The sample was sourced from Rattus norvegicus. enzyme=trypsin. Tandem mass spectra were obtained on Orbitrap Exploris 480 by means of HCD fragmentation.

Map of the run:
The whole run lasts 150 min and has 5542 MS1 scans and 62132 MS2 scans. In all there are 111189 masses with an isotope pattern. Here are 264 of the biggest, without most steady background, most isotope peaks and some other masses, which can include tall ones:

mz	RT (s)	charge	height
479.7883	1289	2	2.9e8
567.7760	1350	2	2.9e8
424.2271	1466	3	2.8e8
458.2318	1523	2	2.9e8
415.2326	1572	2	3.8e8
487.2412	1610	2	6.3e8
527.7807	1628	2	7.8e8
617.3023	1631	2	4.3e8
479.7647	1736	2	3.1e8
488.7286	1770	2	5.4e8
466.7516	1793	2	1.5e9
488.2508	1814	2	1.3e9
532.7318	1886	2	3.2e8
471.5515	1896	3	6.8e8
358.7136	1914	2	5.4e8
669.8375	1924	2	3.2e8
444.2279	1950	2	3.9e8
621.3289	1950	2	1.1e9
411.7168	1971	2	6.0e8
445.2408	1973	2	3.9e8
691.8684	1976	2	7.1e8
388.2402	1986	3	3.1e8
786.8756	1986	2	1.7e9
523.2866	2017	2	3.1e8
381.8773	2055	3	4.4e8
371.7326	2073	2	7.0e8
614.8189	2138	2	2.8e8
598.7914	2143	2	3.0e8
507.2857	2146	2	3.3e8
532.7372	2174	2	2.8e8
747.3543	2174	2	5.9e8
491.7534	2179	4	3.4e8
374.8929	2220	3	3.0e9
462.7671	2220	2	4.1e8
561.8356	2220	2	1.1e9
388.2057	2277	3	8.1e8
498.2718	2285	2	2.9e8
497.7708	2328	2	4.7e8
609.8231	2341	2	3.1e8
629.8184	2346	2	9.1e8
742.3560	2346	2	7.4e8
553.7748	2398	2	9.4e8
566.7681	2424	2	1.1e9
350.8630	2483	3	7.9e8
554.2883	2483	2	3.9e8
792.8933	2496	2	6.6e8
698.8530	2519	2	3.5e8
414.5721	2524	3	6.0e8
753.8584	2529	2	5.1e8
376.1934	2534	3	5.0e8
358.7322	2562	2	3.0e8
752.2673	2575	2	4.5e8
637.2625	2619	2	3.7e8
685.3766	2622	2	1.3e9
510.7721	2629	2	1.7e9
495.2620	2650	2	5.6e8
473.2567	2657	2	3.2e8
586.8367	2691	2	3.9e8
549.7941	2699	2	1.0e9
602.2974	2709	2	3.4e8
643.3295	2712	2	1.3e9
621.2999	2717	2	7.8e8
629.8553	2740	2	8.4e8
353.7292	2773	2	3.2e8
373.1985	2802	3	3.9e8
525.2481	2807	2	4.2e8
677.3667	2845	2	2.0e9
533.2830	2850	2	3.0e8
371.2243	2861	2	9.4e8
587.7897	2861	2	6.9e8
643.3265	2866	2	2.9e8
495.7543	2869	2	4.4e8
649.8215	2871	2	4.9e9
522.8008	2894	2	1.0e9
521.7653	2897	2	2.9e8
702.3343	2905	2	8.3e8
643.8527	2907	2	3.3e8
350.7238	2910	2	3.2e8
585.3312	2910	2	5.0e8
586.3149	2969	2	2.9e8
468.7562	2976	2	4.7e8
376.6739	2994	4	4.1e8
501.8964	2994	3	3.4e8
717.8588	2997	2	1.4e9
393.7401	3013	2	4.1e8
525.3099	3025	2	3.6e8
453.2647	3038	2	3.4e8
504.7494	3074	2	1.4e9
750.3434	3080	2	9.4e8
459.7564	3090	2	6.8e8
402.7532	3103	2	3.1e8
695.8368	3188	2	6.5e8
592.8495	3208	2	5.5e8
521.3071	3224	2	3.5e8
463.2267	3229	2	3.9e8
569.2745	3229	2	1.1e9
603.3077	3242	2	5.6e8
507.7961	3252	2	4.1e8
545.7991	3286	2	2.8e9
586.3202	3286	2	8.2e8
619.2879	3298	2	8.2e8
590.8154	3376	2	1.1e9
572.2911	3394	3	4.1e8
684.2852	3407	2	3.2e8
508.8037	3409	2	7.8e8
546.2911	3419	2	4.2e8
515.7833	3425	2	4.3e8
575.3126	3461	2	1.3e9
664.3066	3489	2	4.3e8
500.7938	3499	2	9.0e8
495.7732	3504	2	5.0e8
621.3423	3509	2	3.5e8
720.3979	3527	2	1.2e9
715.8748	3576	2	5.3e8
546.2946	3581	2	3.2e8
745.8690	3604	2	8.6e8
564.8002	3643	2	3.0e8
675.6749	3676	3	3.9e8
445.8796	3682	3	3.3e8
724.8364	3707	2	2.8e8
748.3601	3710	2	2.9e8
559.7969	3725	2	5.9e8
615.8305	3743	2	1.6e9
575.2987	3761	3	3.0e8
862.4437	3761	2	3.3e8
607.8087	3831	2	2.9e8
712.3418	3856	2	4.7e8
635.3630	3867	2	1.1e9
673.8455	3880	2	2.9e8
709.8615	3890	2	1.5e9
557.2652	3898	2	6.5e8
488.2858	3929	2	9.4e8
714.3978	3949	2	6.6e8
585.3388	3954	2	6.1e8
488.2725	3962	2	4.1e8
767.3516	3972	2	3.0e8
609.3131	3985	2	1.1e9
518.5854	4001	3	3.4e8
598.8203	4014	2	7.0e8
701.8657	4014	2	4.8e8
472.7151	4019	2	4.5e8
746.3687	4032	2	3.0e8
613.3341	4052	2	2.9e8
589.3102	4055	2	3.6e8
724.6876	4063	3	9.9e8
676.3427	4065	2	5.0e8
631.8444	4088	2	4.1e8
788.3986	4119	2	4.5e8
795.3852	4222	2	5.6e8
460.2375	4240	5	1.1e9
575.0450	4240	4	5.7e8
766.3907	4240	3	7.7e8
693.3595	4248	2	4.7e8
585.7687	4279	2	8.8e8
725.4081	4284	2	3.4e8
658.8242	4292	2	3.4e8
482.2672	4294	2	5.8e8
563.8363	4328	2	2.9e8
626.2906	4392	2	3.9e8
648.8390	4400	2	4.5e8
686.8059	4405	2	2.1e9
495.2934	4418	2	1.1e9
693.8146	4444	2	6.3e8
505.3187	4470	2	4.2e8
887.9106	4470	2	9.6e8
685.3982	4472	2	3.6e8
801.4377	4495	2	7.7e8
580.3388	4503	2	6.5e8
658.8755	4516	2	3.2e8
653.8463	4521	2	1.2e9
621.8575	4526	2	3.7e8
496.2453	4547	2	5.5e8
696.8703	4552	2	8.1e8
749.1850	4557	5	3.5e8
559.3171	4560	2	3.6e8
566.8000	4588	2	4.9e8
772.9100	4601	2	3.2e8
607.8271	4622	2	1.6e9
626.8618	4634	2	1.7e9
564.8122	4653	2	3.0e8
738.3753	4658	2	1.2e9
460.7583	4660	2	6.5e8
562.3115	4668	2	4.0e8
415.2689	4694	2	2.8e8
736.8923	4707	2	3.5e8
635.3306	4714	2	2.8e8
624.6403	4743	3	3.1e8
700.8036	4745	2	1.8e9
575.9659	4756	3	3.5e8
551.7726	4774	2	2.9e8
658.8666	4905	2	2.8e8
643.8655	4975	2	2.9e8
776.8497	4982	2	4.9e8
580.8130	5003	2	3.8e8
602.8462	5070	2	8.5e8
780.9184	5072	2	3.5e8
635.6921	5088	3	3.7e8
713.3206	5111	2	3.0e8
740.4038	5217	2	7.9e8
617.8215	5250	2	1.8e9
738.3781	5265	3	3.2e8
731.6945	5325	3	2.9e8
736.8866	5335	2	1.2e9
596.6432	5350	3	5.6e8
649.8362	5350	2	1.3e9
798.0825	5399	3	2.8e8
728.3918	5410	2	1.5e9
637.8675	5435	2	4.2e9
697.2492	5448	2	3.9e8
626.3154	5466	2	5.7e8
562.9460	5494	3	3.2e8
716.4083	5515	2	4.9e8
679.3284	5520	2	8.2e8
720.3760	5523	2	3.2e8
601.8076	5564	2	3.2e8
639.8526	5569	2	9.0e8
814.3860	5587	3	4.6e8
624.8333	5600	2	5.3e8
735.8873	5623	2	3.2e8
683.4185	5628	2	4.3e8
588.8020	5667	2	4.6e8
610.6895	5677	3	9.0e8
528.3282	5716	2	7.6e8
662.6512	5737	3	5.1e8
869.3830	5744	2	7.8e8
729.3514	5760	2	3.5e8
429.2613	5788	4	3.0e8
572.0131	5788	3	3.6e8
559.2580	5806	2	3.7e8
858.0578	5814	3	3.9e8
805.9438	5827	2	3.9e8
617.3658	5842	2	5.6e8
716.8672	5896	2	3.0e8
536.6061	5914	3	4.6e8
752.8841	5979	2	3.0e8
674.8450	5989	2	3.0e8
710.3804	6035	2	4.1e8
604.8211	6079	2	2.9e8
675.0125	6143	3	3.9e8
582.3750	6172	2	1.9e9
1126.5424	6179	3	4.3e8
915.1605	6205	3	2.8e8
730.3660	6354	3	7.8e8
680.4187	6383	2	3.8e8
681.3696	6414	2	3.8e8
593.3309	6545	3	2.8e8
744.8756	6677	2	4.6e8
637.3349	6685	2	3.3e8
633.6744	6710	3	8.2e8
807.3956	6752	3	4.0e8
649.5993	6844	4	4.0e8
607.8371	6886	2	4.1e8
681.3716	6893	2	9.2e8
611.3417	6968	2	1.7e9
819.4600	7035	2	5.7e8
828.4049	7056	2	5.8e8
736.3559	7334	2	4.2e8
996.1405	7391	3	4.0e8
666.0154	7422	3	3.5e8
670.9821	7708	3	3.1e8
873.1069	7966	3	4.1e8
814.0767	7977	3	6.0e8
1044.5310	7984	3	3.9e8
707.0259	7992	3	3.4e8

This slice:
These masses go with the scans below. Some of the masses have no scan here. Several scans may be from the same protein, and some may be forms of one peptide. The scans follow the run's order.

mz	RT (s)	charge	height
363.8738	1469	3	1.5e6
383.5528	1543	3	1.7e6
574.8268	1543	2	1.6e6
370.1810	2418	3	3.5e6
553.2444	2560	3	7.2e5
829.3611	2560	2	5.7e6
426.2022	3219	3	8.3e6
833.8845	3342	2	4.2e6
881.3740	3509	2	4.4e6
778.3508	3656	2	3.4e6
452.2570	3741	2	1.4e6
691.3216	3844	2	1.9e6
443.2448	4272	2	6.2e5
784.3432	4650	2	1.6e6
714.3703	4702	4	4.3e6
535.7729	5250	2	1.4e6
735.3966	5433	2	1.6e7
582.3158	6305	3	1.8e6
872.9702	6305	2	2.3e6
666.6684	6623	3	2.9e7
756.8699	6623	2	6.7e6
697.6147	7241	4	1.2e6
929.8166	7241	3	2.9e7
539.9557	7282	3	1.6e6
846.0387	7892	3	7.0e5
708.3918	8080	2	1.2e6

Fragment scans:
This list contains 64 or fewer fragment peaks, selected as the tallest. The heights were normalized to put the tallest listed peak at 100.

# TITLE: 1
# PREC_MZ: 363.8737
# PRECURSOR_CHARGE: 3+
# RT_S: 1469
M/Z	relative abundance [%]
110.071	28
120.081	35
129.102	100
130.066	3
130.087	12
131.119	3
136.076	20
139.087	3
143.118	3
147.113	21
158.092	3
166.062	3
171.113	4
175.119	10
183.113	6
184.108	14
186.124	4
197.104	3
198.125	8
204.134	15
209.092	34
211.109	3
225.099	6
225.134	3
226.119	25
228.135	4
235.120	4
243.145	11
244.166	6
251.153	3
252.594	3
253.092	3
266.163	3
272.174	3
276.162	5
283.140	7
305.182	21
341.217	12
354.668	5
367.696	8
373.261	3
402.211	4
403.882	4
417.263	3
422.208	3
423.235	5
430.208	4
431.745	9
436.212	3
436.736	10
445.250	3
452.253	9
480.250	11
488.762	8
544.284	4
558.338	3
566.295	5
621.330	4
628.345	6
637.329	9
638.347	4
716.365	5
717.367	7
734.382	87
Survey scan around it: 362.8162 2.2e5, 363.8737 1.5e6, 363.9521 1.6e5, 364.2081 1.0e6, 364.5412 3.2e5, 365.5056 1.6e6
Identified fragments: 147.113: y(1), 204.134: y(2), 305.182: y(3), 452.253: y(4), 566.295: y(5), 637.329: y(6), 734.382: y(7), 367.696: y(7)^2, 431.745: y(8)^2, 488.762: y(9)^2, 228.135: b(2), 129.102: y(1)-18, 130.087: y(1)-17, 186.124: y(2)-18, 716.365: y(7)-18, 717.367: y(7)-17, 423.235: y(8)-17^2, 480.250: y(9)-17^2, 211.109: b(2)-17, 621.330: b(6)-17, 243.145: NK internal, 283.140: PAN internal, 430.208: PANF internal, 120.081: immonium F
Best hit: LNKPANFTGK
Confidence: firm, 99%
Next best: none
Source protein: a variant or close relative of Dimethylglycine dehydrogenase, mitochondrial (Dmgdh, Q63342)

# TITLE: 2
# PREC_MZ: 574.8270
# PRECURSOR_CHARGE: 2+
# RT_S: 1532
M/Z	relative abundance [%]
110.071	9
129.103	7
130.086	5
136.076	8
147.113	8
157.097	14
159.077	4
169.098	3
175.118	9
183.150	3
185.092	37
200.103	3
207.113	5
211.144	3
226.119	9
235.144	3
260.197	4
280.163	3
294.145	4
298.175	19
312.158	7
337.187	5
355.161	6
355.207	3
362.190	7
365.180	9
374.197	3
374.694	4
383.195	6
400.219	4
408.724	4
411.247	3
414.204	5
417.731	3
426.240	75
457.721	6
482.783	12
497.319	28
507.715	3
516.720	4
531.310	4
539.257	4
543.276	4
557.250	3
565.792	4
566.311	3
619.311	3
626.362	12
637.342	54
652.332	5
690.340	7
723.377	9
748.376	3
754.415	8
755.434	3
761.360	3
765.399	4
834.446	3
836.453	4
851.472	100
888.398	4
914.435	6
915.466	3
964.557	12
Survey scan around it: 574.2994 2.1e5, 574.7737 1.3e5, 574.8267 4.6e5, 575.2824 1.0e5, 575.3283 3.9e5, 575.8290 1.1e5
Identified fragments: 147.113: y(1), 497.319: y(4), 626.362: y(5), 754.415: y(6), 851.472: y(7), 426.240: y(7)^2, 964.557: y(8), 482.783: y(8)^2, 531.310: y(9)^2, 185.092: b(2), 298.175: b(3), 652.332: b(6), 129.103: y(1)-18, 130.086: y(1)-17, 834.446: y(7)-17, 417.731: y(7)-17^2, 280.163: b(3)-18, 157.097: a(2), 566.311: p-17^2, 183.150: PL-28 internal, 211.144: PL internal, 226.119: PQ internal, 355.161: PQE internal
Best hit: SPLPQEPPRK
Confidence: firm, 99%
Next best: none
Source protein: Alpha-1-inhibitor 3 (A1i3, P14046)

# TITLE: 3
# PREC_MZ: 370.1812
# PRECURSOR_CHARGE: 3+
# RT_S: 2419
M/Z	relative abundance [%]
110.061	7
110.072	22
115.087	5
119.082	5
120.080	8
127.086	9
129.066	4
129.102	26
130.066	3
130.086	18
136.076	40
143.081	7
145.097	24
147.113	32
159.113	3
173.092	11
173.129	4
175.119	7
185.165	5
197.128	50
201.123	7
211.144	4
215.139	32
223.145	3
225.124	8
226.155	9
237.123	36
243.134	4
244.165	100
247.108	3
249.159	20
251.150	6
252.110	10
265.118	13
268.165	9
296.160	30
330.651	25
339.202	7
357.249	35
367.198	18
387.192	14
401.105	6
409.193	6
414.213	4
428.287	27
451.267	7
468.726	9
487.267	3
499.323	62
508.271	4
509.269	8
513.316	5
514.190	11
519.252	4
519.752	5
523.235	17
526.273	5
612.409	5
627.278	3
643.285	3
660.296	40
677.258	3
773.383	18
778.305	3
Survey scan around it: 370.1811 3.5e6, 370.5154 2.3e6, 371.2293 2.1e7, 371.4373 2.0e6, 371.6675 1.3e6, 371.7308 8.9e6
Identified fragments: 147.113: y(1), 409.193: y(3), 523.235: y(4), 660.296: y(5), 330.651: y(5)^2, 773.383: y(6), 387.192: y(6)^2, 468.726: y(7)^2, 519.252: y(8)^2, 173.092: b(2), 129.102: y(1)-18, 130.086: y(1)-17, 145.097: a(2), 401.105: HNC[Methylthio] internal, 414.213: YIH internal, 514.190: IHNC[Methylthio] internal, 110.072: immonium H, 136.076: immonium Y, 519.752: y(8)^2 isotope
Best hit: ATYIHNC[Methylthio]LK
Confidence: firm, 99%
Next best: none
Source protein: Vacuolar protein sorting-associated protein VTA1 homolog (Vta1, A6JP73)

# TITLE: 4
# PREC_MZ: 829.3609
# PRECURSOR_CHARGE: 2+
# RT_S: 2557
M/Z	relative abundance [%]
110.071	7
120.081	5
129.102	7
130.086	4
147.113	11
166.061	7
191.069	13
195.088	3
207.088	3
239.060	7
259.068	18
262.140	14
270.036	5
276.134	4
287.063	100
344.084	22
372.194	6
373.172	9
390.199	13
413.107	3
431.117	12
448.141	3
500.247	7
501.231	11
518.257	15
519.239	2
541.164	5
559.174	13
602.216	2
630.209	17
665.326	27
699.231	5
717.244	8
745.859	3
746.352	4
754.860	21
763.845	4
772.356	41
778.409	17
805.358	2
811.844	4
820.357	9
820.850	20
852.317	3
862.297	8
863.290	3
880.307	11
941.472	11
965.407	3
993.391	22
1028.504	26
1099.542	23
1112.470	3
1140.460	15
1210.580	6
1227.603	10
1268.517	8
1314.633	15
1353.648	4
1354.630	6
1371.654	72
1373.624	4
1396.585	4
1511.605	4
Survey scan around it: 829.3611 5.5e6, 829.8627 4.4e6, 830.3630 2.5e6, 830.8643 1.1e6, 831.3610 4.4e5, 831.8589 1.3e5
Identified fragments: 147.113: y(1), 262.140: y(2), 390.199: y(3), 518.257: y(4), 665.326: y(5), 778.409: y(6), 941.472: y(7), 1028.504: y(8), 1099.542: y(9), 1227.603: y(10), 1314.633: y(11), 1371.654: y(12), 754.860: y(13)^2, 287.063: b(2), 344.084: b(3), 431.117: b(4), 559.174: b(5), 630.209: b(6), 717.244: b(7), 880.307: b(8), 993.391: b(9), 1140.460: b(10), 1268.517: b(11), 1396.585: b(12), 1511.605: b(13), 129.102: y(1)-18, 130.086: y(1)-17, 373.172: y(3)-17, 500.247: y(4)-18, 501.231: y(4)-17, 1210.580: y(10)-17, 1353.648: y(12)-18, 1354.630: y(12)-17, 745.859: y(13)-18^2, 746.352: y(13)-17^2, 413.107: b(4)-18, 541.164: b(5)-18, 699.231: b(7)-18, 862.297: b(8)-18, 259.068: a(2), 602.216: a(6), 852.317: a(8), 1112.470: a(10), 820.357: p-18^2, 820.850: p-17^2, 195.088: HG internal, 276.134: FQ internal, 110.071: immonium H, 120.081: immonium F
Best hit: C[Methylthio]HGSQASYLFQQDK
Confidence: firm, 99%
Next best: none
Source protein: Cysteine sulfinic acid decarboxylase (Csad, Q64611)

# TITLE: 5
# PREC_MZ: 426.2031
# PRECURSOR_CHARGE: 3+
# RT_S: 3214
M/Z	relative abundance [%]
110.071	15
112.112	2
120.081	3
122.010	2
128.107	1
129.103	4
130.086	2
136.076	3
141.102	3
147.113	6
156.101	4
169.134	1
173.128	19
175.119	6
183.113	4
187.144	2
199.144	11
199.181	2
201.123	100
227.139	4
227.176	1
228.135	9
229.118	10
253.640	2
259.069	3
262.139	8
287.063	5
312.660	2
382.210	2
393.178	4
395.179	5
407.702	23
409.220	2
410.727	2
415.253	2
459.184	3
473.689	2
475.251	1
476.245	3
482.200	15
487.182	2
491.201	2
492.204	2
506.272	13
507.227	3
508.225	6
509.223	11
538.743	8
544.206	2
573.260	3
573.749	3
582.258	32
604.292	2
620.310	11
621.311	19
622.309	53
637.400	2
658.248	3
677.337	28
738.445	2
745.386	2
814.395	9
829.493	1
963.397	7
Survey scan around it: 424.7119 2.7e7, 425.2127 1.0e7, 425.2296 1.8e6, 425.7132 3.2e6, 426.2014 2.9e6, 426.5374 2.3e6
Identified fragments: 175.119: y(1), 409.220: y(3), 506.272: y(4), 253.640: y(4)^2, 620.310: y(5), 677.337: y(6), 814.395: y(7), 407.702: y(7)^2, 963.397: y(8), 482.200: y(8)^2, 538.743: y(9)^2, 582.258: y(10)^2, 201.123: b(2), 473.689: y(8)-17^2, 573.749: y(10)-17^2, 183.113: b(2)-18, 173.128: a(2), 259.069: C[Methylthio]H-28 internal, 287.063: C[Methylthio]H internal, 487.182: SLC[Methylthio]H internal, 110.071: immonium H, 120.081: immonium F
Best hit: ISLC[Methylthio]HGNPSFR
Confidence: firm, 99%
Next best: none
Source protein: a variant or close relative of Alpha-1-inhibitor 3 (A1i3, P14046)

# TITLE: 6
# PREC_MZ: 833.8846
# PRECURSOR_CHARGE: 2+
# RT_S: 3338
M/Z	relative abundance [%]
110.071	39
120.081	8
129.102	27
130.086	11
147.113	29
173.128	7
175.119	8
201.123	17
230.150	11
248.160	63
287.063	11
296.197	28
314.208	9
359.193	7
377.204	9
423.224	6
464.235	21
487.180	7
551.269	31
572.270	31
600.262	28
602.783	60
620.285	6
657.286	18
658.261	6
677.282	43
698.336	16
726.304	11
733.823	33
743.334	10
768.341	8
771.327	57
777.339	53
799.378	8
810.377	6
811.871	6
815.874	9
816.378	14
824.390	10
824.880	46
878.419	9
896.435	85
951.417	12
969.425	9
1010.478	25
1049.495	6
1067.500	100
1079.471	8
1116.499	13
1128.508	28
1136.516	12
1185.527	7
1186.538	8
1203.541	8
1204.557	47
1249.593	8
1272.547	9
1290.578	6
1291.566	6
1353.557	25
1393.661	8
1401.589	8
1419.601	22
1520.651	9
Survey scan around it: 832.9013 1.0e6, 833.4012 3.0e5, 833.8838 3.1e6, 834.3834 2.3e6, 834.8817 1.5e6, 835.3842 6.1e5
Identified fragments: 147.113: y(1), 248.160: y(2), 377.204: y(3), 464.235: y(4), 551.269: y(5), 698.336: y(6), 799.378: y(7), 896.435: y(8), 1010.478: y(9), 1067.500: y(10), 1204.557: y(11), 602.783: y(11)^2, 1353.557: y(12), 677.282: y(12)^2, 733.823: y(13)^2, 777.339: y(14)^2, 201.123: b(2), 314.208: b(3), 600.262: b(5), 657.286: b(6), 771.327: b(7), 969.425: b(9), 1116.499: b(10), 1419.601: b(13), 1520.651: b(14), 129.102: y(1)-18, 130.086: y(1)-17, 230.150: y(2)-18, 359.193: y(3)-18, 878.419: y(8)-18, 1049.495: y(10)-18, 1186.538: y(11)-18, 768.341: y(14)-18^2, 296.197: b(3)-18, 951.417: b(9)-18, 1185.527: b(11)-18, 1272.547: b(12)-18, 1401.589: b(13)-18, 173.128: a(2), 572.270: a(5), 743.334: a(7), 824.880: p-18^2, 287.063: C[Methylthio]H internal, 487.180: SLC[Methylthio]H internal, 110.071: immonium H, 120.081: immonium F
Best hit: ISLC[Methylthio]HGNPTFSSETK
Confidence: firm, 99%
Next best: none
Source protein: Alpha-1-inhibitor 3 (A1i3, P14046)

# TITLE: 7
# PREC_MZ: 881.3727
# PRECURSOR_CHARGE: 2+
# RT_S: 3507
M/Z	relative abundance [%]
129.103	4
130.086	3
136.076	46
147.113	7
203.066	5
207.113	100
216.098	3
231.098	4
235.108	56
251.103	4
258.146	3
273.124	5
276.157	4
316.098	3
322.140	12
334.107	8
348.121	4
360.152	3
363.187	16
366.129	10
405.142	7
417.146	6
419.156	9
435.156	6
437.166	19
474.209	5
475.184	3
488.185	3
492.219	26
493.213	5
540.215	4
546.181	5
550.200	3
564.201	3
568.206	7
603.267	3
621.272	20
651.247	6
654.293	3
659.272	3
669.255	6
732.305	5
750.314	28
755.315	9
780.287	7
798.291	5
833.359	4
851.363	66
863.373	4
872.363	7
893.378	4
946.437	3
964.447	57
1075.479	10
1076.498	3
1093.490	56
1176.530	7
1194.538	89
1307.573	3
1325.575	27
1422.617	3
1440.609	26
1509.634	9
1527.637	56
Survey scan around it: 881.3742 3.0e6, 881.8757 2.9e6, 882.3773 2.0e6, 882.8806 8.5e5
Identified fragments: 147.113: y(1), 276.157: y(2), 363.187: y(3), 621.272: y(5), 750.314: y(6), 851.363: y(7), 964.447: y(8), 1093.490: y(9), 1194.538: y(10), 1325.575: y(11), 1440.609: y(12), 1527.637: y(13), 235.108: b(2), 322.140: b(3), 437.166: b(4), 568.206: b(5), 669.255: b(6), 798.291: b(7), 129.103: y(1)-18, 130.086: y(1)-17, 258.146: y(2)-18, 603.267: y(5)-18, 732.305: y(6)-18, 833.359: y(7)-18, 946.437: y(8)-18, 474.209: y(8)-17^2, 1075.479: y(9)-18, 1176.530: y(10)-18, 1307.573: y(11)-18, 654.293: y(11)-18^2, 1509.634: y(13)-18, 755.315: y(13)-18^2, 419.156: b(4)-18, 550.200: b(5)-18, 651.247: b(6)-18, 780.287: b(7)-18, 893.378: b(8)-18, 207.113: a(2), 540.215: a(5), 872.363: p-18^2, 203.066: SD internal, 231.098: TE internal, 251.103: YS internal, 316.098: SDM-18 internal, 334.107: SDM internal, 348.121: DMT internal, 366.129: YSD internal, 435.156: SDMT internal, 136.076: immonium Y
Best hit: AYSDMTELTEEESEK
Confidence: firm, 99%
Next best: none
Source protein: Regulator of microtubule dynamics protein 3 (Rmdn3, Q66H15)

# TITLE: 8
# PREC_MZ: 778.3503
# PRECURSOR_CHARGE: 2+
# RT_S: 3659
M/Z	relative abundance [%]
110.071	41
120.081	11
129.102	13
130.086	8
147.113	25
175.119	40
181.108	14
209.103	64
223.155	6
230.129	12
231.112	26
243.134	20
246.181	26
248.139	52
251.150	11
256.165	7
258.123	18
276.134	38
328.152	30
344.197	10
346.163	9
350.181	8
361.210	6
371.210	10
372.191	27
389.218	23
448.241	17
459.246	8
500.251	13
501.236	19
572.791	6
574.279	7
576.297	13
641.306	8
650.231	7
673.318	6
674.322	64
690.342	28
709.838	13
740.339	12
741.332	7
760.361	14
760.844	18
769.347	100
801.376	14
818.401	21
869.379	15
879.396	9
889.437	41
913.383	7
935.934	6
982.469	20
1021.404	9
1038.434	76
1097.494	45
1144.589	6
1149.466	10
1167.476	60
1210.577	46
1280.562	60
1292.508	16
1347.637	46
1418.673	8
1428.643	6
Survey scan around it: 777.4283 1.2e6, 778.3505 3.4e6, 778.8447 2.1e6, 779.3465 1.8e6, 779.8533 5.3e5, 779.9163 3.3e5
Identified fragments: 147.113: y(1), 246.181: y(2), 361.210: y(3), 448.241: y(4), 576.297: y(5), 690.342: y(6), 818.401: y(7), 889.437: y(8), 1038.434: y(9), 1167.476: y(10), 1280.562: y(11), 276.134: b(2), 389.218: b(3), 129.102: y(1)-18, 130.086: y(1)-17, 673.318: y(6)-17, 801.376: y(7)-17, 1021.404: y(9)-17, 1149.466: y(10)-18, 258.123: b(2)-18, 371.210: b(3)-18, 372.191: b(3)-17, 500.251: b(4)-18, 501.236: b(4)-17, 650.231: b(5)-17, 1292.508: b(11)-18, 248.139: a(2), 769.347: p-18^2, 243.134: LE internal, 120.081: immonium F
Best hit: QFLEC[Methylthio]AQNQSDVK
Confidence: firm, 99%
Next best: none
Source protein: RCG21454 (Zbed5, A6J0P3)

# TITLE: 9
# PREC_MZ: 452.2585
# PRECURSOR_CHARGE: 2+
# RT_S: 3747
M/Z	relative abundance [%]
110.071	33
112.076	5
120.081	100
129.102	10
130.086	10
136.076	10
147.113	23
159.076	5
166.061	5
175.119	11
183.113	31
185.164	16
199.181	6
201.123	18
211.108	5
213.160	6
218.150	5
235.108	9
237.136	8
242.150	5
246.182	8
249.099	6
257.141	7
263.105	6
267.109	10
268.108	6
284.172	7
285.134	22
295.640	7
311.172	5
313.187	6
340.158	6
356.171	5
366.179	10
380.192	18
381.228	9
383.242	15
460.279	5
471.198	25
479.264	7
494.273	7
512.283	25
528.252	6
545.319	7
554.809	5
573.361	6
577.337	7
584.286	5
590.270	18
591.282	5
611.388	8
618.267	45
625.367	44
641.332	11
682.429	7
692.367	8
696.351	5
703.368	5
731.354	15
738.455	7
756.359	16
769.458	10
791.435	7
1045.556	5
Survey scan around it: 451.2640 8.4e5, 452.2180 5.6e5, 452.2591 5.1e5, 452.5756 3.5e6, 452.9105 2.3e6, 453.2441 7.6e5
Identified fragments: 175.119: y(1), 545.319: y(4), 159.076: b(2)
Best hit: TGSLALWR
Confidence: tentative, 60%
Next best: QTTIELAK, speculative, 10%; another sequence or form, speculative, 30%
Source protein: ATP binding cassette subfamily A member 8 (Abca8, A0ABK0L139), if the peptide is right
Likely also present: FHADFLLEHVK/3 at m/z 452.58, with 147.113: y(1), 246.182: y(2), 285.134: b(2), 356.171: b(3), 383.242: y(3), 471.198: b(4), 512.283: y(4), 618.267: b(5), 625.367: y(5), 731.354: b(6), 738.455: y(6)

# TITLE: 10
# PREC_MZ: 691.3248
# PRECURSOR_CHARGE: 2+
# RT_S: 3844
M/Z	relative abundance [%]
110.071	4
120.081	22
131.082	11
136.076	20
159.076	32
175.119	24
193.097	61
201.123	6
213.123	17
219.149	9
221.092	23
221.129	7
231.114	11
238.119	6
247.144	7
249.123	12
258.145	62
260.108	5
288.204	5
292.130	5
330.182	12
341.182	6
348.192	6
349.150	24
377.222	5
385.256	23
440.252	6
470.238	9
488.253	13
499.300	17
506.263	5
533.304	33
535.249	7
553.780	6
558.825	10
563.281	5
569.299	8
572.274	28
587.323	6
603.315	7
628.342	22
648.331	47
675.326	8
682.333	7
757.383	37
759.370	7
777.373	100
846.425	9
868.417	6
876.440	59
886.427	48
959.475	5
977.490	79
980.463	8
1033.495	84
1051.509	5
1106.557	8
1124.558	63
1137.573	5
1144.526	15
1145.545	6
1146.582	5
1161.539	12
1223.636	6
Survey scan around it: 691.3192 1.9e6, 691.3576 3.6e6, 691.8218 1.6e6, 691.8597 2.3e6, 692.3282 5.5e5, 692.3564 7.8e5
Identified fragments: 175.119: y(1), 288.204: y(2), 385.256: y(3), 499.300: y(4), 628.342: y(5), 757.383: y(6), 886.427: y(7), 1033.495: y(8), 221.092: b(2), 349.150: b(3), 868.417: y(7)-18, 1144.526: y(9)-17, 572.274: y(9)-18^2, 193.097: a(2), 120.081: immonium F, 136.076: immonium Y
Best hit: GYQFEEENPLR
Confidence: firm, 99%
Next best: none
Source protein: Peroxisomal targeting signal 1 receptor (Pex5, Q2M2R8)

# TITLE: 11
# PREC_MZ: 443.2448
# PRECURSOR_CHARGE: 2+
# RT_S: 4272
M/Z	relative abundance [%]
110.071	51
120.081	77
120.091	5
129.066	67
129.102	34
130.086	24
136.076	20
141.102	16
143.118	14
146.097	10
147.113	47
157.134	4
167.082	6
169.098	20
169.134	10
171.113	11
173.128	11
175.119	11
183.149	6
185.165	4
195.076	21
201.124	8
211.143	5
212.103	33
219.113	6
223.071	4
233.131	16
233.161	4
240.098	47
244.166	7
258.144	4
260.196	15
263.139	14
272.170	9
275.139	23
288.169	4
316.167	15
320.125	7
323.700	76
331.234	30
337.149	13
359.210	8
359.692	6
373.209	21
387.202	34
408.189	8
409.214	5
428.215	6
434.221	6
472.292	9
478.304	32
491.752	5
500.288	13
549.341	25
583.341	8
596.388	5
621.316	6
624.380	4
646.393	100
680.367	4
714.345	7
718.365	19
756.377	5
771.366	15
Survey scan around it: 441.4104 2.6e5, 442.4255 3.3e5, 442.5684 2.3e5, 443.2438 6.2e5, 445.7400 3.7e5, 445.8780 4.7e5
Identified fragments: 147.113: y(1), 260.196: y(2), 331.234: y(3), 478.304: y(4), 549.341: y(5), 646.393: y(6), 323.700: y(6)^2, 240.098: b(2), 337.149: b(3), 408.189: b(4), 129.102: y(1)-18, 130.086: y(1)-17, 223.071: b(2)-17, 320.125: b(3)-17, 212.103: a(2), 141.102: PA-28 internal, 169.098: PA internal, 219.113: AF internal, 316.167: PAF internal, 387.202: PAFA internal, 500.288: PAFAL internal, 120.081: immonium F
Best hit: [Gln->pyro-Glu]-QQPAFALK
Confidence: firm, 99%
Next best: none
Source protein: Alpha-1-inhibitor 3 (A1i3, P14046) (or a close relative)

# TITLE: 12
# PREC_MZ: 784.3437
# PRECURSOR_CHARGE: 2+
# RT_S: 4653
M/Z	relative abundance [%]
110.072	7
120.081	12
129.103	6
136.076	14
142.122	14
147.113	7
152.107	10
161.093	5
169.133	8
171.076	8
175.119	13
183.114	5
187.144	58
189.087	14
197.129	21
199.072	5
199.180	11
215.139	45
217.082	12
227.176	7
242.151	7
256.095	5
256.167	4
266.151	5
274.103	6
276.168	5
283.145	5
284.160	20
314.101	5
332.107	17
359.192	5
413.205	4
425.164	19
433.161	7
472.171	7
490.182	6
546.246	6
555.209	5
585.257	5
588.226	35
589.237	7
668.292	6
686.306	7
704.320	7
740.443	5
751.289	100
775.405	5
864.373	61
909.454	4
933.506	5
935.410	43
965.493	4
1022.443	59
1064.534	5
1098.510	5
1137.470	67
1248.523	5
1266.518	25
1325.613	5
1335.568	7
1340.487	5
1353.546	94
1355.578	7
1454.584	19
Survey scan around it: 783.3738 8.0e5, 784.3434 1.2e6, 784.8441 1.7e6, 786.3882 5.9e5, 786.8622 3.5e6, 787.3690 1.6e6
Identified fragments: 175.119: y(1), 276.168: y(2), 425.164: y(3), 588.226: y(4), 751.289: y(5), 864.373: y(6), 935.410: y(7), 1022.443: y(8), 1137.470: y(9), 1266.518: y(10), 1353.546: y(11), 1454.584: y(12), 215.139: b(2), 197.129: b(2)-18, 284.160: b(3)-18, 413.205: b(4)-18, 686.306: b(7)-18, 187.144: a(2), 161.093: TS-28 internal, 171.076: TS-18 internal, 189.087: TS internal, 199.072: SE-18 internal, 217.082: SE internal, 256.095: DSA-18 internal, 274.103: DSA internal, 314.101: SED-18 internal, 332.107: SED internal, 136.076: immonium Y
Best hit: LTSEDSAIYYC[Methylthio]TR
Confidence: firm, 99%
Next best: none
Source protein: Ig-like domain-containing protein (A0ABK0L975)

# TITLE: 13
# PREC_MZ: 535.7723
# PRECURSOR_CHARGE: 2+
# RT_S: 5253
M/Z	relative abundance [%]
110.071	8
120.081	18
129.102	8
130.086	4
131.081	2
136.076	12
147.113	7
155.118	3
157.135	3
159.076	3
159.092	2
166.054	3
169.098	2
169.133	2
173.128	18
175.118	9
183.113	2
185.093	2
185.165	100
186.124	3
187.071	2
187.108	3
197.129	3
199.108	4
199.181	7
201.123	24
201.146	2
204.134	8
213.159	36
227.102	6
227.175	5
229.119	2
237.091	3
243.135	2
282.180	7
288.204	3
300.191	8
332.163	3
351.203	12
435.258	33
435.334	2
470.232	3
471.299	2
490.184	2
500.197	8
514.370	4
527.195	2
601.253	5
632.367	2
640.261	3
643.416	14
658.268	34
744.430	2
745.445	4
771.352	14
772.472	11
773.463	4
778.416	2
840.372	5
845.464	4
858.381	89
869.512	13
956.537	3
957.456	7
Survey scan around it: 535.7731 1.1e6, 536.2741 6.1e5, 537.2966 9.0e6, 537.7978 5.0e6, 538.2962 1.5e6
Identified fragments: 147.113: y(1), 204.134: y(2), 351.203: y(3), 500.197: y(4), 601.253: y(5), 658.268: y(6), 771.352: y(7), 858.381: y(8), 957.456: y(9), 213.159: b(2), 300.191: b(3), 129.102: y(1)-18, 130.086: y(1)-17, 186.124: y(2)-18, 187.108: y(2)-17, 640.261: y(6)-18, 840.372: y(8)-18, 282.180: b(3)-18, 185.165: a(2), 131.081: GT-28 internal, 159.076: GT internal, 173.128: SL-28 internal, 183.113: SL-18 internal, 201.123: SL internal, 120.081: immonium F
Best hit: LVSLGTC[Methylthio]FGK
Confidence: firm, 99%
Next best: none
Source protein: 60S ribosome subunit biogenesis protein NIP7 homolog (Nip7, Q9WV50)

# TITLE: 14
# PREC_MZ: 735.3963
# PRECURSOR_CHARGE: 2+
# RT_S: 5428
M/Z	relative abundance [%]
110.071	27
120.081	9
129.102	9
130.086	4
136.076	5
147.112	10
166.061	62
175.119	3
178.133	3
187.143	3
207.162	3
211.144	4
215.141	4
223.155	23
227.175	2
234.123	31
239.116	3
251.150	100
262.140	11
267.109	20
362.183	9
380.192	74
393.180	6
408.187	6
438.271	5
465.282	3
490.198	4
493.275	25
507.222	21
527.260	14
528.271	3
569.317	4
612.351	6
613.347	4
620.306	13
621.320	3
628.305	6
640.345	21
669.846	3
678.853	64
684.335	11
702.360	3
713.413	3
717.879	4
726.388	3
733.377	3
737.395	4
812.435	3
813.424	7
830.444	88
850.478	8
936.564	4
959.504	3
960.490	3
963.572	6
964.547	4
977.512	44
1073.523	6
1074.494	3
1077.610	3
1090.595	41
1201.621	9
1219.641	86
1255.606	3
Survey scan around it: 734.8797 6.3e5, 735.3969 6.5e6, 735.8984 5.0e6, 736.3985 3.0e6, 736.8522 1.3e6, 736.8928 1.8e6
Identified fragments: 147.112: y(1), 262.140: y(2), 393.180: y(3), 507.222: y(4), 620.306: y(5), 830.444: y(7), 977.512: y(8), 1090.595: y(9), 1219.641: y(10), 678.853: y(11)^2, 251.150: b(2), 380.192: b(3), 493.275: b(4), 640.345: b(5), 737.395: b(6), 850.478: b(7), 963.572: b(8), 1077.610: b(9), 129.102: y(1)-18, 130.086: y(1)-17, 490.198: y(4)-17, 812.435: y(7)-18, 813.424: y(7)-17, 959.504: y(8)-18, 960.490: y(8)-17, 1201.621: y(10)-18, 669.846: y(11)-18^2, 362.183: b(3)-18, 223.155: a(2), 465.282: a(4), 612.351: a(5), 726.388: p-18^2, 211.144: PL internal, 227.175: LL internal, 239.116: HE-28 internal, 267.109: HE internal, 438.271: PLLN internal, 527.260: HELF internal, 684.335: PLLNMD internal, 110.071: immonium H, 120.081: immonium F
Best hit: IHELFPLLNMDK
Confidence: firm, 99%
Next best: none
Source protein: Dimethylglycine dehydrogenase, mitochondrial (Dmgdh, Q63342)

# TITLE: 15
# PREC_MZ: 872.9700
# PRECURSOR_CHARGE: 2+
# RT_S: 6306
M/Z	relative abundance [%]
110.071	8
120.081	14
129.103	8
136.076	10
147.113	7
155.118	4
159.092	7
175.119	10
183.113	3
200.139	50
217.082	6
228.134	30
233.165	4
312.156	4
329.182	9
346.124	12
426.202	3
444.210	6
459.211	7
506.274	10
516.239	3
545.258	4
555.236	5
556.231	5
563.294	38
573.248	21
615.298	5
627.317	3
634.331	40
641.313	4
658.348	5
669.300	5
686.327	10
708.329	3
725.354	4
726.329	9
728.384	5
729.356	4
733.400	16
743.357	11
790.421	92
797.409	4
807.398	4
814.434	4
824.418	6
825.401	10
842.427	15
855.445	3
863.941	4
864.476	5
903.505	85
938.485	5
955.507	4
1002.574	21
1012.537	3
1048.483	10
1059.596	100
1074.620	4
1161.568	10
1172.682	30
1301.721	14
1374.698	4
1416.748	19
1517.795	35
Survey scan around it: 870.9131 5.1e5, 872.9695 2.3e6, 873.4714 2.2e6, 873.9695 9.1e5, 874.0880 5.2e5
Identified fragments: 175.119: y(1), 506.274: y(4), 563.294: y(5), 634.331: y(6), 733.400: y(7), 790.421: y(8), 903.505: y(9), 1002.574: y(10), 1059.596: y(11), 1172.682: y(12), 1301.721: y(13), 1416.748: y(14), 1517.795: y(15), 228.134: b(2), 329.182: b(3), 444.210: b(4), 573.248: b(5), 743.357: b(7), 842.427: b(8), 955.507: b(9), 1012.537: b(10), 312.156: b(3)-17, 426.202: b(4)-18, 555.236: b(5)-18, 556.231: b(5)-17, 725.354: b(7)-18, 726.329: b(7)-17, 824.418: b(8)-18, 825.401: b(8)-17, 938.485: b(9)-17, 200.139: a(2), 545.258: a(5), 814.434: a(8), 217.082: TD internal, 346.124: TDE internal, 459.211: ITDE internal, 136.076: immonium Y
Best hit: NITDELGVLGVAGPYAR
Confidence: firm, 99%
Next best: none
Source protein: Dimethylglycine dehydrogenase, mitochondrial (Dmgdh, Q63342)

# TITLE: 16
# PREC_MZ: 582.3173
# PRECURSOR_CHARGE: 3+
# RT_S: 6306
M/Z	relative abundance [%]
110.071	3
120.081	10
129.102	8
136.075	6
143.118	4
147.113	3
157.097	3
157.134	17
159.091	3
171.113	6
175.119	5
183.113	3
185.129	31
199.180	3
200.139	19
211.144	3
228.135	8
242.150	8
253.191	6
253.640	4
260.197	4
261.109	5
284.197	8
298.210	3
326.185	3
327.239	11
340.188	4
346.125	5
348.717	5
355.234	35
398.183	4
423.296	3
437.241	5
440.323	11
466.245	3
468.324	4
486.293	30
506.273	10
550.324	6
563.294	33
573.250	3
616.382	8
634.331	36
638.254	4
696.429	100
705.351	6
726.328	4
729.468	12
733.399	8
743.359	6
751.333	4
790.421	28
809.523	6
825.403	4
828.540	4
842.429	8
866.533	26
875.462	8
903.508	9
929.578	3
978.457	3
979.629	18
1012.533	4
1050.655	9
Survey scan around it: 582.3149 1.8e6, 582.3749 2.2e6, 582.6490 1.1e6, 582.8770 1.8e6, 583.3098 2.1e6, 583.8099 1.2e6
The same neutral mass as scan 15, at another charge and at about the same time. Shared peaks include that scan's b(10), y(1), y(4), y(5), y(6), y(7), y(8) and y(9).
Identified fragments: 175.119: y(1), 506.273: y(4), 253.640: y(4)^2, 563.294: y(5), 634.331: y(6), 733.399: y(7), 790.421: y(8), 903.508: y(9), 228.135: b(2), 573.250: b(5), 743.359: b(7), 842.429: b(8), 1012.533: b(10), 726.328: b(7)-17, 825.403: b(8)-17, 200.139: a(2), 346.125: TDE internal, 136.075: immonium Y
Best hit: NITDELGVLGVAGPYAR
Confidence: firm, 99%
Next best: none
Source protein: Dimethylglycine dehydrogenase, mitochondrial (Dmgdh, Q63342)
Likely also present: IALGIPLPEIK/2 at m/z 582.38, with 147.113: y(1), 185.129: b(2), 260.197: y(2), 298.210: b(3), 355.234: b(4), 486.293: y(4), 696.429: y(6), 866.533: y(8), 1050.655: y(10)

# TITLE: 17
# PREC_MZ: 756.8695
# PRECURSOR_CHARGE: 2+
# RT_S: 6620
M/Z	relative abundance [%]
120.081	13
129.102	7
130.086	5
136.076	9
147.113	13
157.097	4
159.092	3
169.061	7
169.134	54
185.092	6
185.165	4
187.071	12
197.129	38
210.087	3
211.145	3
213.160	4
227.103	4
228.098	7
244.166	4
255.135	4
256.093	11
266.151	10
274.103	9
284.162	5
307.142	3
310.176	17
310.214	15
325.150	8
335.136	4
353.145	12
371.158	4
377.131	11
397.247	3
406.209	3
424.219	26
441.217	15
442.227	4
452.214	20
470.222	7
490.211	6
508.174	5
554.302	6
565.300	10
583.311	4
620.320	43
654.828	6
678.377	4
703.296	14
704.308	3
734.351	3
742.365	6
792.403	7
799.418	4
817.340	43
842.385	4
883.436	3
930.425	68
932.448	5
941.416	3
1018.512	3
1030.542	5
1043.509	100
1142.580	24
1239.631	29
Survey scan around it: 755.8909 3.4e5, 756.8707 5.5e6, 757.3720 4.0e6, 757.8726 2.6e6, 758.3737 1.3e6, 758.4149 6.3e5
Identified fragments: 147.113: y(1), 310.176: y(2), 441.217: y(3), 554.302: y(4), 703.296: y(5), 817.340: y(6), 930.425: y(7), 1043.509: y(8), 1142.580: y(9), 1239.631: y(10), 620.320: y(10)^2, 187.071: b(2), 274.103: b(3), 371.158: b(4), 470.222: b(5), 583.311: b(6), 129.102: y(1)-18, 130.086: y(1)-17, 654.828: y(11)-18^2, 169.061: b(2)-18, 256.093: b(3)-18, 353.145: b(4)-18, 452.214: b(5)-18, 565.300: b(6)-18, 678.377: b(7)-18, 941.416: b(9)-18, 442.227: a(5), 157.097: SP-28 internal, 169.134: PV-28 internal, 185.092: SP internal, 185.165: VL-28 internal, 197.129: PV internal, 213.160: VL internal, 266.151: SPV-18 internal, 284.162: SPV internal, 310.214: PVL internal, 377.131: LNC[Methylthio] internal, 397.247: SPVL internal, 508.174: NC[Methylthio]LM internal, 136.076: immonium Y
Best hit: EGSPVLLNC[Methylthio]LMYK
Confidence: firm, 99%
Next best: none
Source protein: Dolichyl-diphosphooligosaccharide--protein glycosyltransferase subunit STT3A (Stt3a, A0A8I6AND0)

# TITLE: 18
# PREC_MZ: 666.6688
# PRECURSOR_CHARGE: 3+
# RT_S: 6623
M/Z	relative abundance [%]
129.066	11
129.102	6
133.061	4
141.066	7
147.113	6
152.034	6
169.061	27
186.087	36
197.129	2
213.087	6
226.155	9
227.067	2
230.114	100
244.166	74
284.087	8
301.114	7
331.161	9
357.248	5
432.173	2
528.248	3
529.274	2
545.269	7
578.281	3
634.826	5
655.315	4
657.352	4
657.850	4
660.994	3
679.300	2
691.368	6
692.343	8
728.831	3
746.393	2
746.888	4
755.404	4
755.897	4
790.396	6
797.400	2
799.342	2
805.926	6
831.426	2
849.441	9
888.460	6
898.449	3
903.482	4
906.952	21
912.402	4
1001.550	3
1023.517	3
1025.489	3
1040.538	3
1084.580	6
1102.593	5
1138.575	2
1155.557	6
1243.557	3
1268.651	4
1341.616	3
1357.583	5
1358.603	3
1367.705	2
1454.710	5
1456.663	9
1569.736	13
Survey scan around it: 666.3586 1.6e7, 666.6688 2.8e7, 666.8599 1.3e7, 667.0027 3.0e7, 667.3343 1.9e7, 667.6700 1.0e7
Identified fragments: 147.113: y(1), 244.166: y(2), 357.248: y(3), 790.396: y(7), 903.482: y(8), 1040.538: y(9), 1155.557: y(10), 578.281: y(10)^2, 1268.651: y(11), 634.826: y(11)^2, 691.368: y(12)^2, 755.404: y(13)^2, 805.926: y(14)^2, 849.441: y(15)^2, 906.952: y(16)^2, 186.087: b(2), 301.114: b(3), 1357.583: b(12), 679.300: b(12)^2, 129.102: y(1)-18, 226.155: y(2)-18, 1023.517: y(9)-17, 746.393: y(13)-18^2, 746.888: y(13)-17^2, 797.400: y(14)-17^2, 898.449: y(16)-17^2, 169.061: b(2)-17, 284.087: b(3)-17, 660.994: p-17^3, 230.114: TQ internal, 432.173: QDST internal
Best hit: GQDSTQLLDHLC[Methylthio]ANVIPK
Confidence: firm, 99%
Next best: none
Source protein: Dimethylglycine dehydrogenase, mitochondrial (Dmgdh, Q63342)

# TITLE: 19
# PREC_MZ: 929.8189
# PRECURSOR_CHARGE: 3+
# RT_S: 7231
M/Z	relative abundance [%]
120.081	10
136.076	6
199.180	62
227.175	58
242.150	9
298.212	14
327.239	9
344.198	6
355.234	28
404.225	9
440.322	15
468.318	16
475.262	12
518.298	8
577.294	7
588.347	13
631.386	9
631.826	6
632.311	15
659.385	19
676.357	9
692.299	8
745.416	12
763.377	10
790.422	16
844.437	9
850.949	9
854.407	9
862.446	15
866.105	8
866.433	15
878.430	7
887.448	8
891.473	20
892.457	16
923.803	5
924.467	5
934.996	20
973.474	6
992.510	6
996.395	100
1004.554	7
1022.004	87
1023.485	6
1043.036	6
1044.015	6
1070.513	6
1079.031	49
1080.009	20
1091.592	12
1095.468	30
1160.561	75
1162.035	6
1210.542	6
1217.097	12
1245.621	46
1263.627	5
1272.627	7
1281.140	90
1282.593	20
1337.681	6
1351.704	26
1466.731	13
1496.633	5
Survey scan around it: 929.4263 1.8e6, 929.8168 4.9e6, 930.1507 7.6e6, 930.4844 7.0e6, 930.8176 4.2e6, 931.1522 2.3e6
Identified fragments: 404.225: y(4), 475.262: y(5), 588.347: y(6), 659.385: y(7), 790.422: y(8), 891.473: y(9), 1004.554: y(10), 1091.592: y(11), 1351.704: y(13), 676.357: y(13)^2, 1466.731: y(14), 887.448: y(17)^2, 973.474: y(19)^2, 1022.004: y(20)^2, 1079.031: y(21)^2, 1160.561: y(22)^2, 1217.097: y(23)^2, 1245.621: y(24)^2, 1281.140: y(25)^2, 1337.681: y(26)^2, 227.175: b(2), 298.212: b(3), 355.234: b(4), 468.318: b(5), 631.386: b(6), 745.416: b(7), 1070.513: y(21)-17^2, 1272.627: y(25)-17^2, 199.180: a(2), 327.239: a(4), 440.322: a(5), 923.803: p-18^3, 242.150: LAG internal, 136.076: immonium Y
Best hit: ILAGLYNPGDGHIDPYSLTMALATGAR
Confidence: good, 90%
Next best: none
Source protein: Dimethylglycine dehydrogenase, mitochondrial (Dmgdh, Q63342)

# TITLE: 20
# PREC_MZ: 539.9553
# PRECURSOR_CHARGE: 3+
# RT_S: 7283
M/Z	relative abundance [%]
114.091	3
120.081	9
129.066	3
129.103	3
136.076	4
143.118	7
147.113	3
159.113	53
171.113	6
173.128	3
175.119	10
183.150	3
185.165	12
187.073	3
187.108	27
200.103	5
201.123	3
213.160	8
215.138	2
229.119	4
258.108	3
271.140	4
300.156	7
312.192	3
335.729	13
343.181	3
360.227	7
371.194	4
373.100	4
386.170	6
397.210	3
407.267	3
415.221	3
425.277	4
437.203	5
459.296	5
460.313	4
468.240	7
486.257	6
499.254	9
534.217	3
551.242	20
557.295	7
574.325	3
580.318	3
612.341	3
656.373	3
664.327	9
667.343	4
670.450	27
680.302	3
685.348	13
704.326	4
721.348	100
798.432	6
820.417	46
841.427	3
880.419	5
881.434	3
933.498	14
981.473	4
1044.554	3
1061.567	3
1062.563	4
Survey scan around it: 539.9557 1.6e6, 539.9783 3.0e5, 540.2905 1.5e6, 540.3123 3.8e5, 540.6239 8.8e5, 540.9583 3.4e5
Identified fragments: 175.119: y(1), 437.203: y(3), 551.242: y(4), 664.327: y(5), 721.348: y(6), 820.417: y(7), 933.498: y(8), 1061.567: y(9), 187.108: b(2), 415.221: b(4), 486.257: b(5), 557.295: b(6), 685.348: b(7), 798.432: b(8), 534.217: y(4)-17, 704.326: y(6)-17, 397.210: b(4)-18, 468.240: b(5)-18, 667.343: b(7)-18, 159.113: a(2), 143.118: GL-28 internal, 171.113: GL internal, 185.165: VL-28 internal, 187.073: DA internal, 200.103: AQ internal, 201.123: LD-28 internal, 213.160: VL internal, 229.119: LD internal, 258.108: DAA internal, 271.140: AAQ internal, 300.156: LDA internal, 371.194: LDAA internal, 386.170: DAAQ internal, 1062.563: y(9) isotope
Best hit: SVLDAAQIVGLNC[Methylthio]LR
Confidence: firm, 99%
Next best: none
Source protein: Heat shock protein 105 kDa (Hsph1, Q66HA8)

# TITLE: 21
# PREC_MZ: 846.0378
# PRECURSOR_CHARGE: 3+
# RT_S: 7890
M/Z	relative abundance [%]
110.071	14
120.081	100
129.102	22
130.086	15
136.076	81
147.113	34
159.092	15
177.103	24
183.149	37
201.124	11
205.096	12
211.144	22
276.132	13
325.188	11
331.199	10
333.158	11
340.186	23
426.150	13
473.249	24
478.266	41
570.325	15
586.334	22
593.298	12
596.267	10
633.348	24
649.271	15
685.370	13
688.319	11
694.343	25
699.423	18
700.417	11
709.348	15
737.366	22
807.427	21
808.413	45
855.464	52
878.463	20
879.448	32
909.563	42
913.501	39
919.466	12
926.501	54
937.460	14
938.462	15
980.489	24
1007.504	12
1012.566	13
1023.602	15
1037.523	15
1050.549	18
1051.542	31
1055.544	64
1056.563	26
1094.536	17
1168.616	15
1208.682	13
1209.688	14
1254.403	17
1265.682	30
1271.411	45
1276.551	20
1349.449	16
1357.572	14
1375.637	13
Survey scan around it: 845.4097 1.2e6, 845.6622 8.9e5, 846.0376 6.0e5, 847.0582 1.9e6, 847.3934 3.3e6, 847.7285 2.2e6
Identified fragments: 147.113: y(1), 570.325: y(4), 855.464: y(7), 926.501: y(8), 1055.544: y(9), 1168.616: y(10), 1265.682: y(11), 633.348: y(11)^2, 1271.411: b(11), 129.102: y(1)-18, 130.086: y(1)-17, 1037.523: y(9)-18, 1254.403: b(11)-17, 325.188: NPL internal, 340.186: PLE internal, 120.081: immonium F, 136.076: immonium Y, 159.092: immonium W
Best hit: AWGSEM[Oxidation]NC[Methylthio]DTNPLEAGLDYFIK
Confidence: good, 90%
Next best: none
Source protein: Dimethylglycine dehydrogenase, mitochondrial (Dmgdh, Q63342)

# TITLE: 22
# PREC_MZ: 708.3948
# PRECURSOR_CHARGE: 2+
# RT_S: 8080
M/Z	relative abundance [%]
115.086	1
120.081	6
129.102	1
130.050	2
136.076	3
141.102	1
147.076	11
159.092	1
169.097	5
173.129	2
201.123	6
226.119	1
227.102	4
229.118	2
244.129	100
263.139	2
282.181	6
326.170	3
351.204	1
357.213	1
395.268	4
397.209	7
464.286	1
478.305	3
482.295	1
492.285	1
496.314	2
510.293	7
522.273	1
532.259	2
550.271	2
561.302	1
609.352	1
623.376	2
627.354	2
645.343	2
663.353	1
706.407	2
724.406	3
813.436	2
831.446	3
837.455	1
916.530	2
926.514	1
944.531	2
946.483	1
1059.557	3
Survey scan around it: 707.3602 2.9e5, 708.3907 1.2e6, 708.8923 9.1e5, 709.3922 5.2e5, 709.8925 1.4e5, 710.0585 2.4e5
Identified fragments: 147.076: y(1), 244.129: y(2), 357.213: y(3), 561.302: y(5), 229.118: b(2), 326.170: b(3), 397.209: b(4), 510.293: b(5), 623.376: b(6), 1059.557: b(10), 130.050: y(1)-17, 226.119: y(2)-18, 227.102: y(2)-17, 492.285: b(5)-18, 706.407: b(7)-18, 837.455: b(8)-18, 201.123: a(2), 482.295: a(5), 141.102: PA-28 internal, 169.097: PA internal, 282.181: LPA internal, 395.268: LPAL internal, 496.314: PALLT internal, 627.354: PALLTM internal, 120.081: immonium F
Best hit: DLPALLTMFGLPQ
Confidence: good, 90%
Next best: none
Source protein: Peroxisomal targeting signal 1 receptor (Pex5, Q2M2R8)

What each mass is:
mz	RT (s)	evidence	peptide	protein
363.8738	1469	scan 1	LNKPANFTGK	a variant or close relative of Dmgdh
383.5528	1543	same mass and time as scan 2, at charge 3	SPLPQEPPRK	A1i3
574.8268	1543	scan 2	SPLPQEPPRK	A1i3
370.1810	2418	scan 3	ATYIHNC[Methylthio]LK	Vta1
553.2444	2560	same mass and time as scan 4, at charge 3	C[Methylthio]HGSQASYLFQQDK	Csad
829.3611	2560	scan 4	C[Methylthio]HGSQASYLFQQDK	Csad
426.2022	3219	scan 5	ISLC[Methylthio]HGNPSFR	a variant or close relative of A1i3
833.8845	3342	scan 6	ISLC[Methylthio]HGNPTFSSETK	A1i3
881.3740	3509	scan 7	AYSDMTELTEEESEK	Rmdn3
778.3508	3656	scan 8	QFLEC[Methylthio]AQNQSDVK	Zbed5
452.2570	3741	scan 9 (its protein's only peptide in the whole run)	TGSLALWR (uncertain)	Abca8, if the peptide is right (rests on one peptide)
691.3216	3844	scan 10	GYQFEEENPLR	Pex5
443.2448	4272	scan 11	[Gln->pyro-Glu]-QQPAFALK	A1i3 (or a close relative)
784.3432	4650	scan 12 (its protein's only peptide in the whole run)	LTSEDSAIYYC[Methylthio]TR	Ig-like domain-containing protein (A0ABK0L975) (rests on one peptide)
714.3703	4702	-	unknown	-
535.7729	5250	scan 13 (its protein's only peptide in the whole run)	LVSLGTC[Methylthio]FGK	Nip7 (rests on one peptide)
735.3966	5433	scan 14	IHELFPLLNMDK	Dmgdh
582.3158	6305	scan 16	NITDELGVLGVAGPYAR	Dmgdh
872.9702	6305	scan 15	NITDELGVLGVAGPYAR	Dmgdh
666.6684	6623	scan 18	GQDSTQLLDHLC[Methylthio]ANVIPK	Dmgdh
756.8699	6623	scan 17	EGSPVLLNC[Methylthio]LMYK	Stt3a
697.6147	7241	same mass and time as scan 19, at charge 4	ILAGLYNPGDGHIDPYSLTMALATGAR	Dmgdh
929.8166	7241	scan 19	ILAGLYNPGDGHIDPYSLTMALATGAR	Dmgdh
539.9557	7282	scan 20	SVLDAAQIVGLNC[Methylthio]LR	Hsph1
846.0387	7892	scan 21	AWGSEM[Oxidation]NC[Methylthio]DTNPLEAGLDYFIK	Dmgdh
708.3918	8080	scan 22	DLPALLTMFGLPQ	Pex5

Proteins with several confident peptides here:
- Scans 1, 14, 15, 16, 18, 19 and 21: 6 peptides of Dimethylglycine dehydrogenase, mitochondrial (Dmgdh, Q63342) or of its close relatives.
- Scans 2, 5, 6 and 11: 4 peptides of Alpha-1-inhibitor 3 (A1i3, P14046) or of its close relatives.
- Scans 10 and 22: 2 peptides of Peroxisomal targeting signal 1 receptor (Pex5, Q2M2R8). These scans cover residues 324-334 and 628-640 of its 640 residues.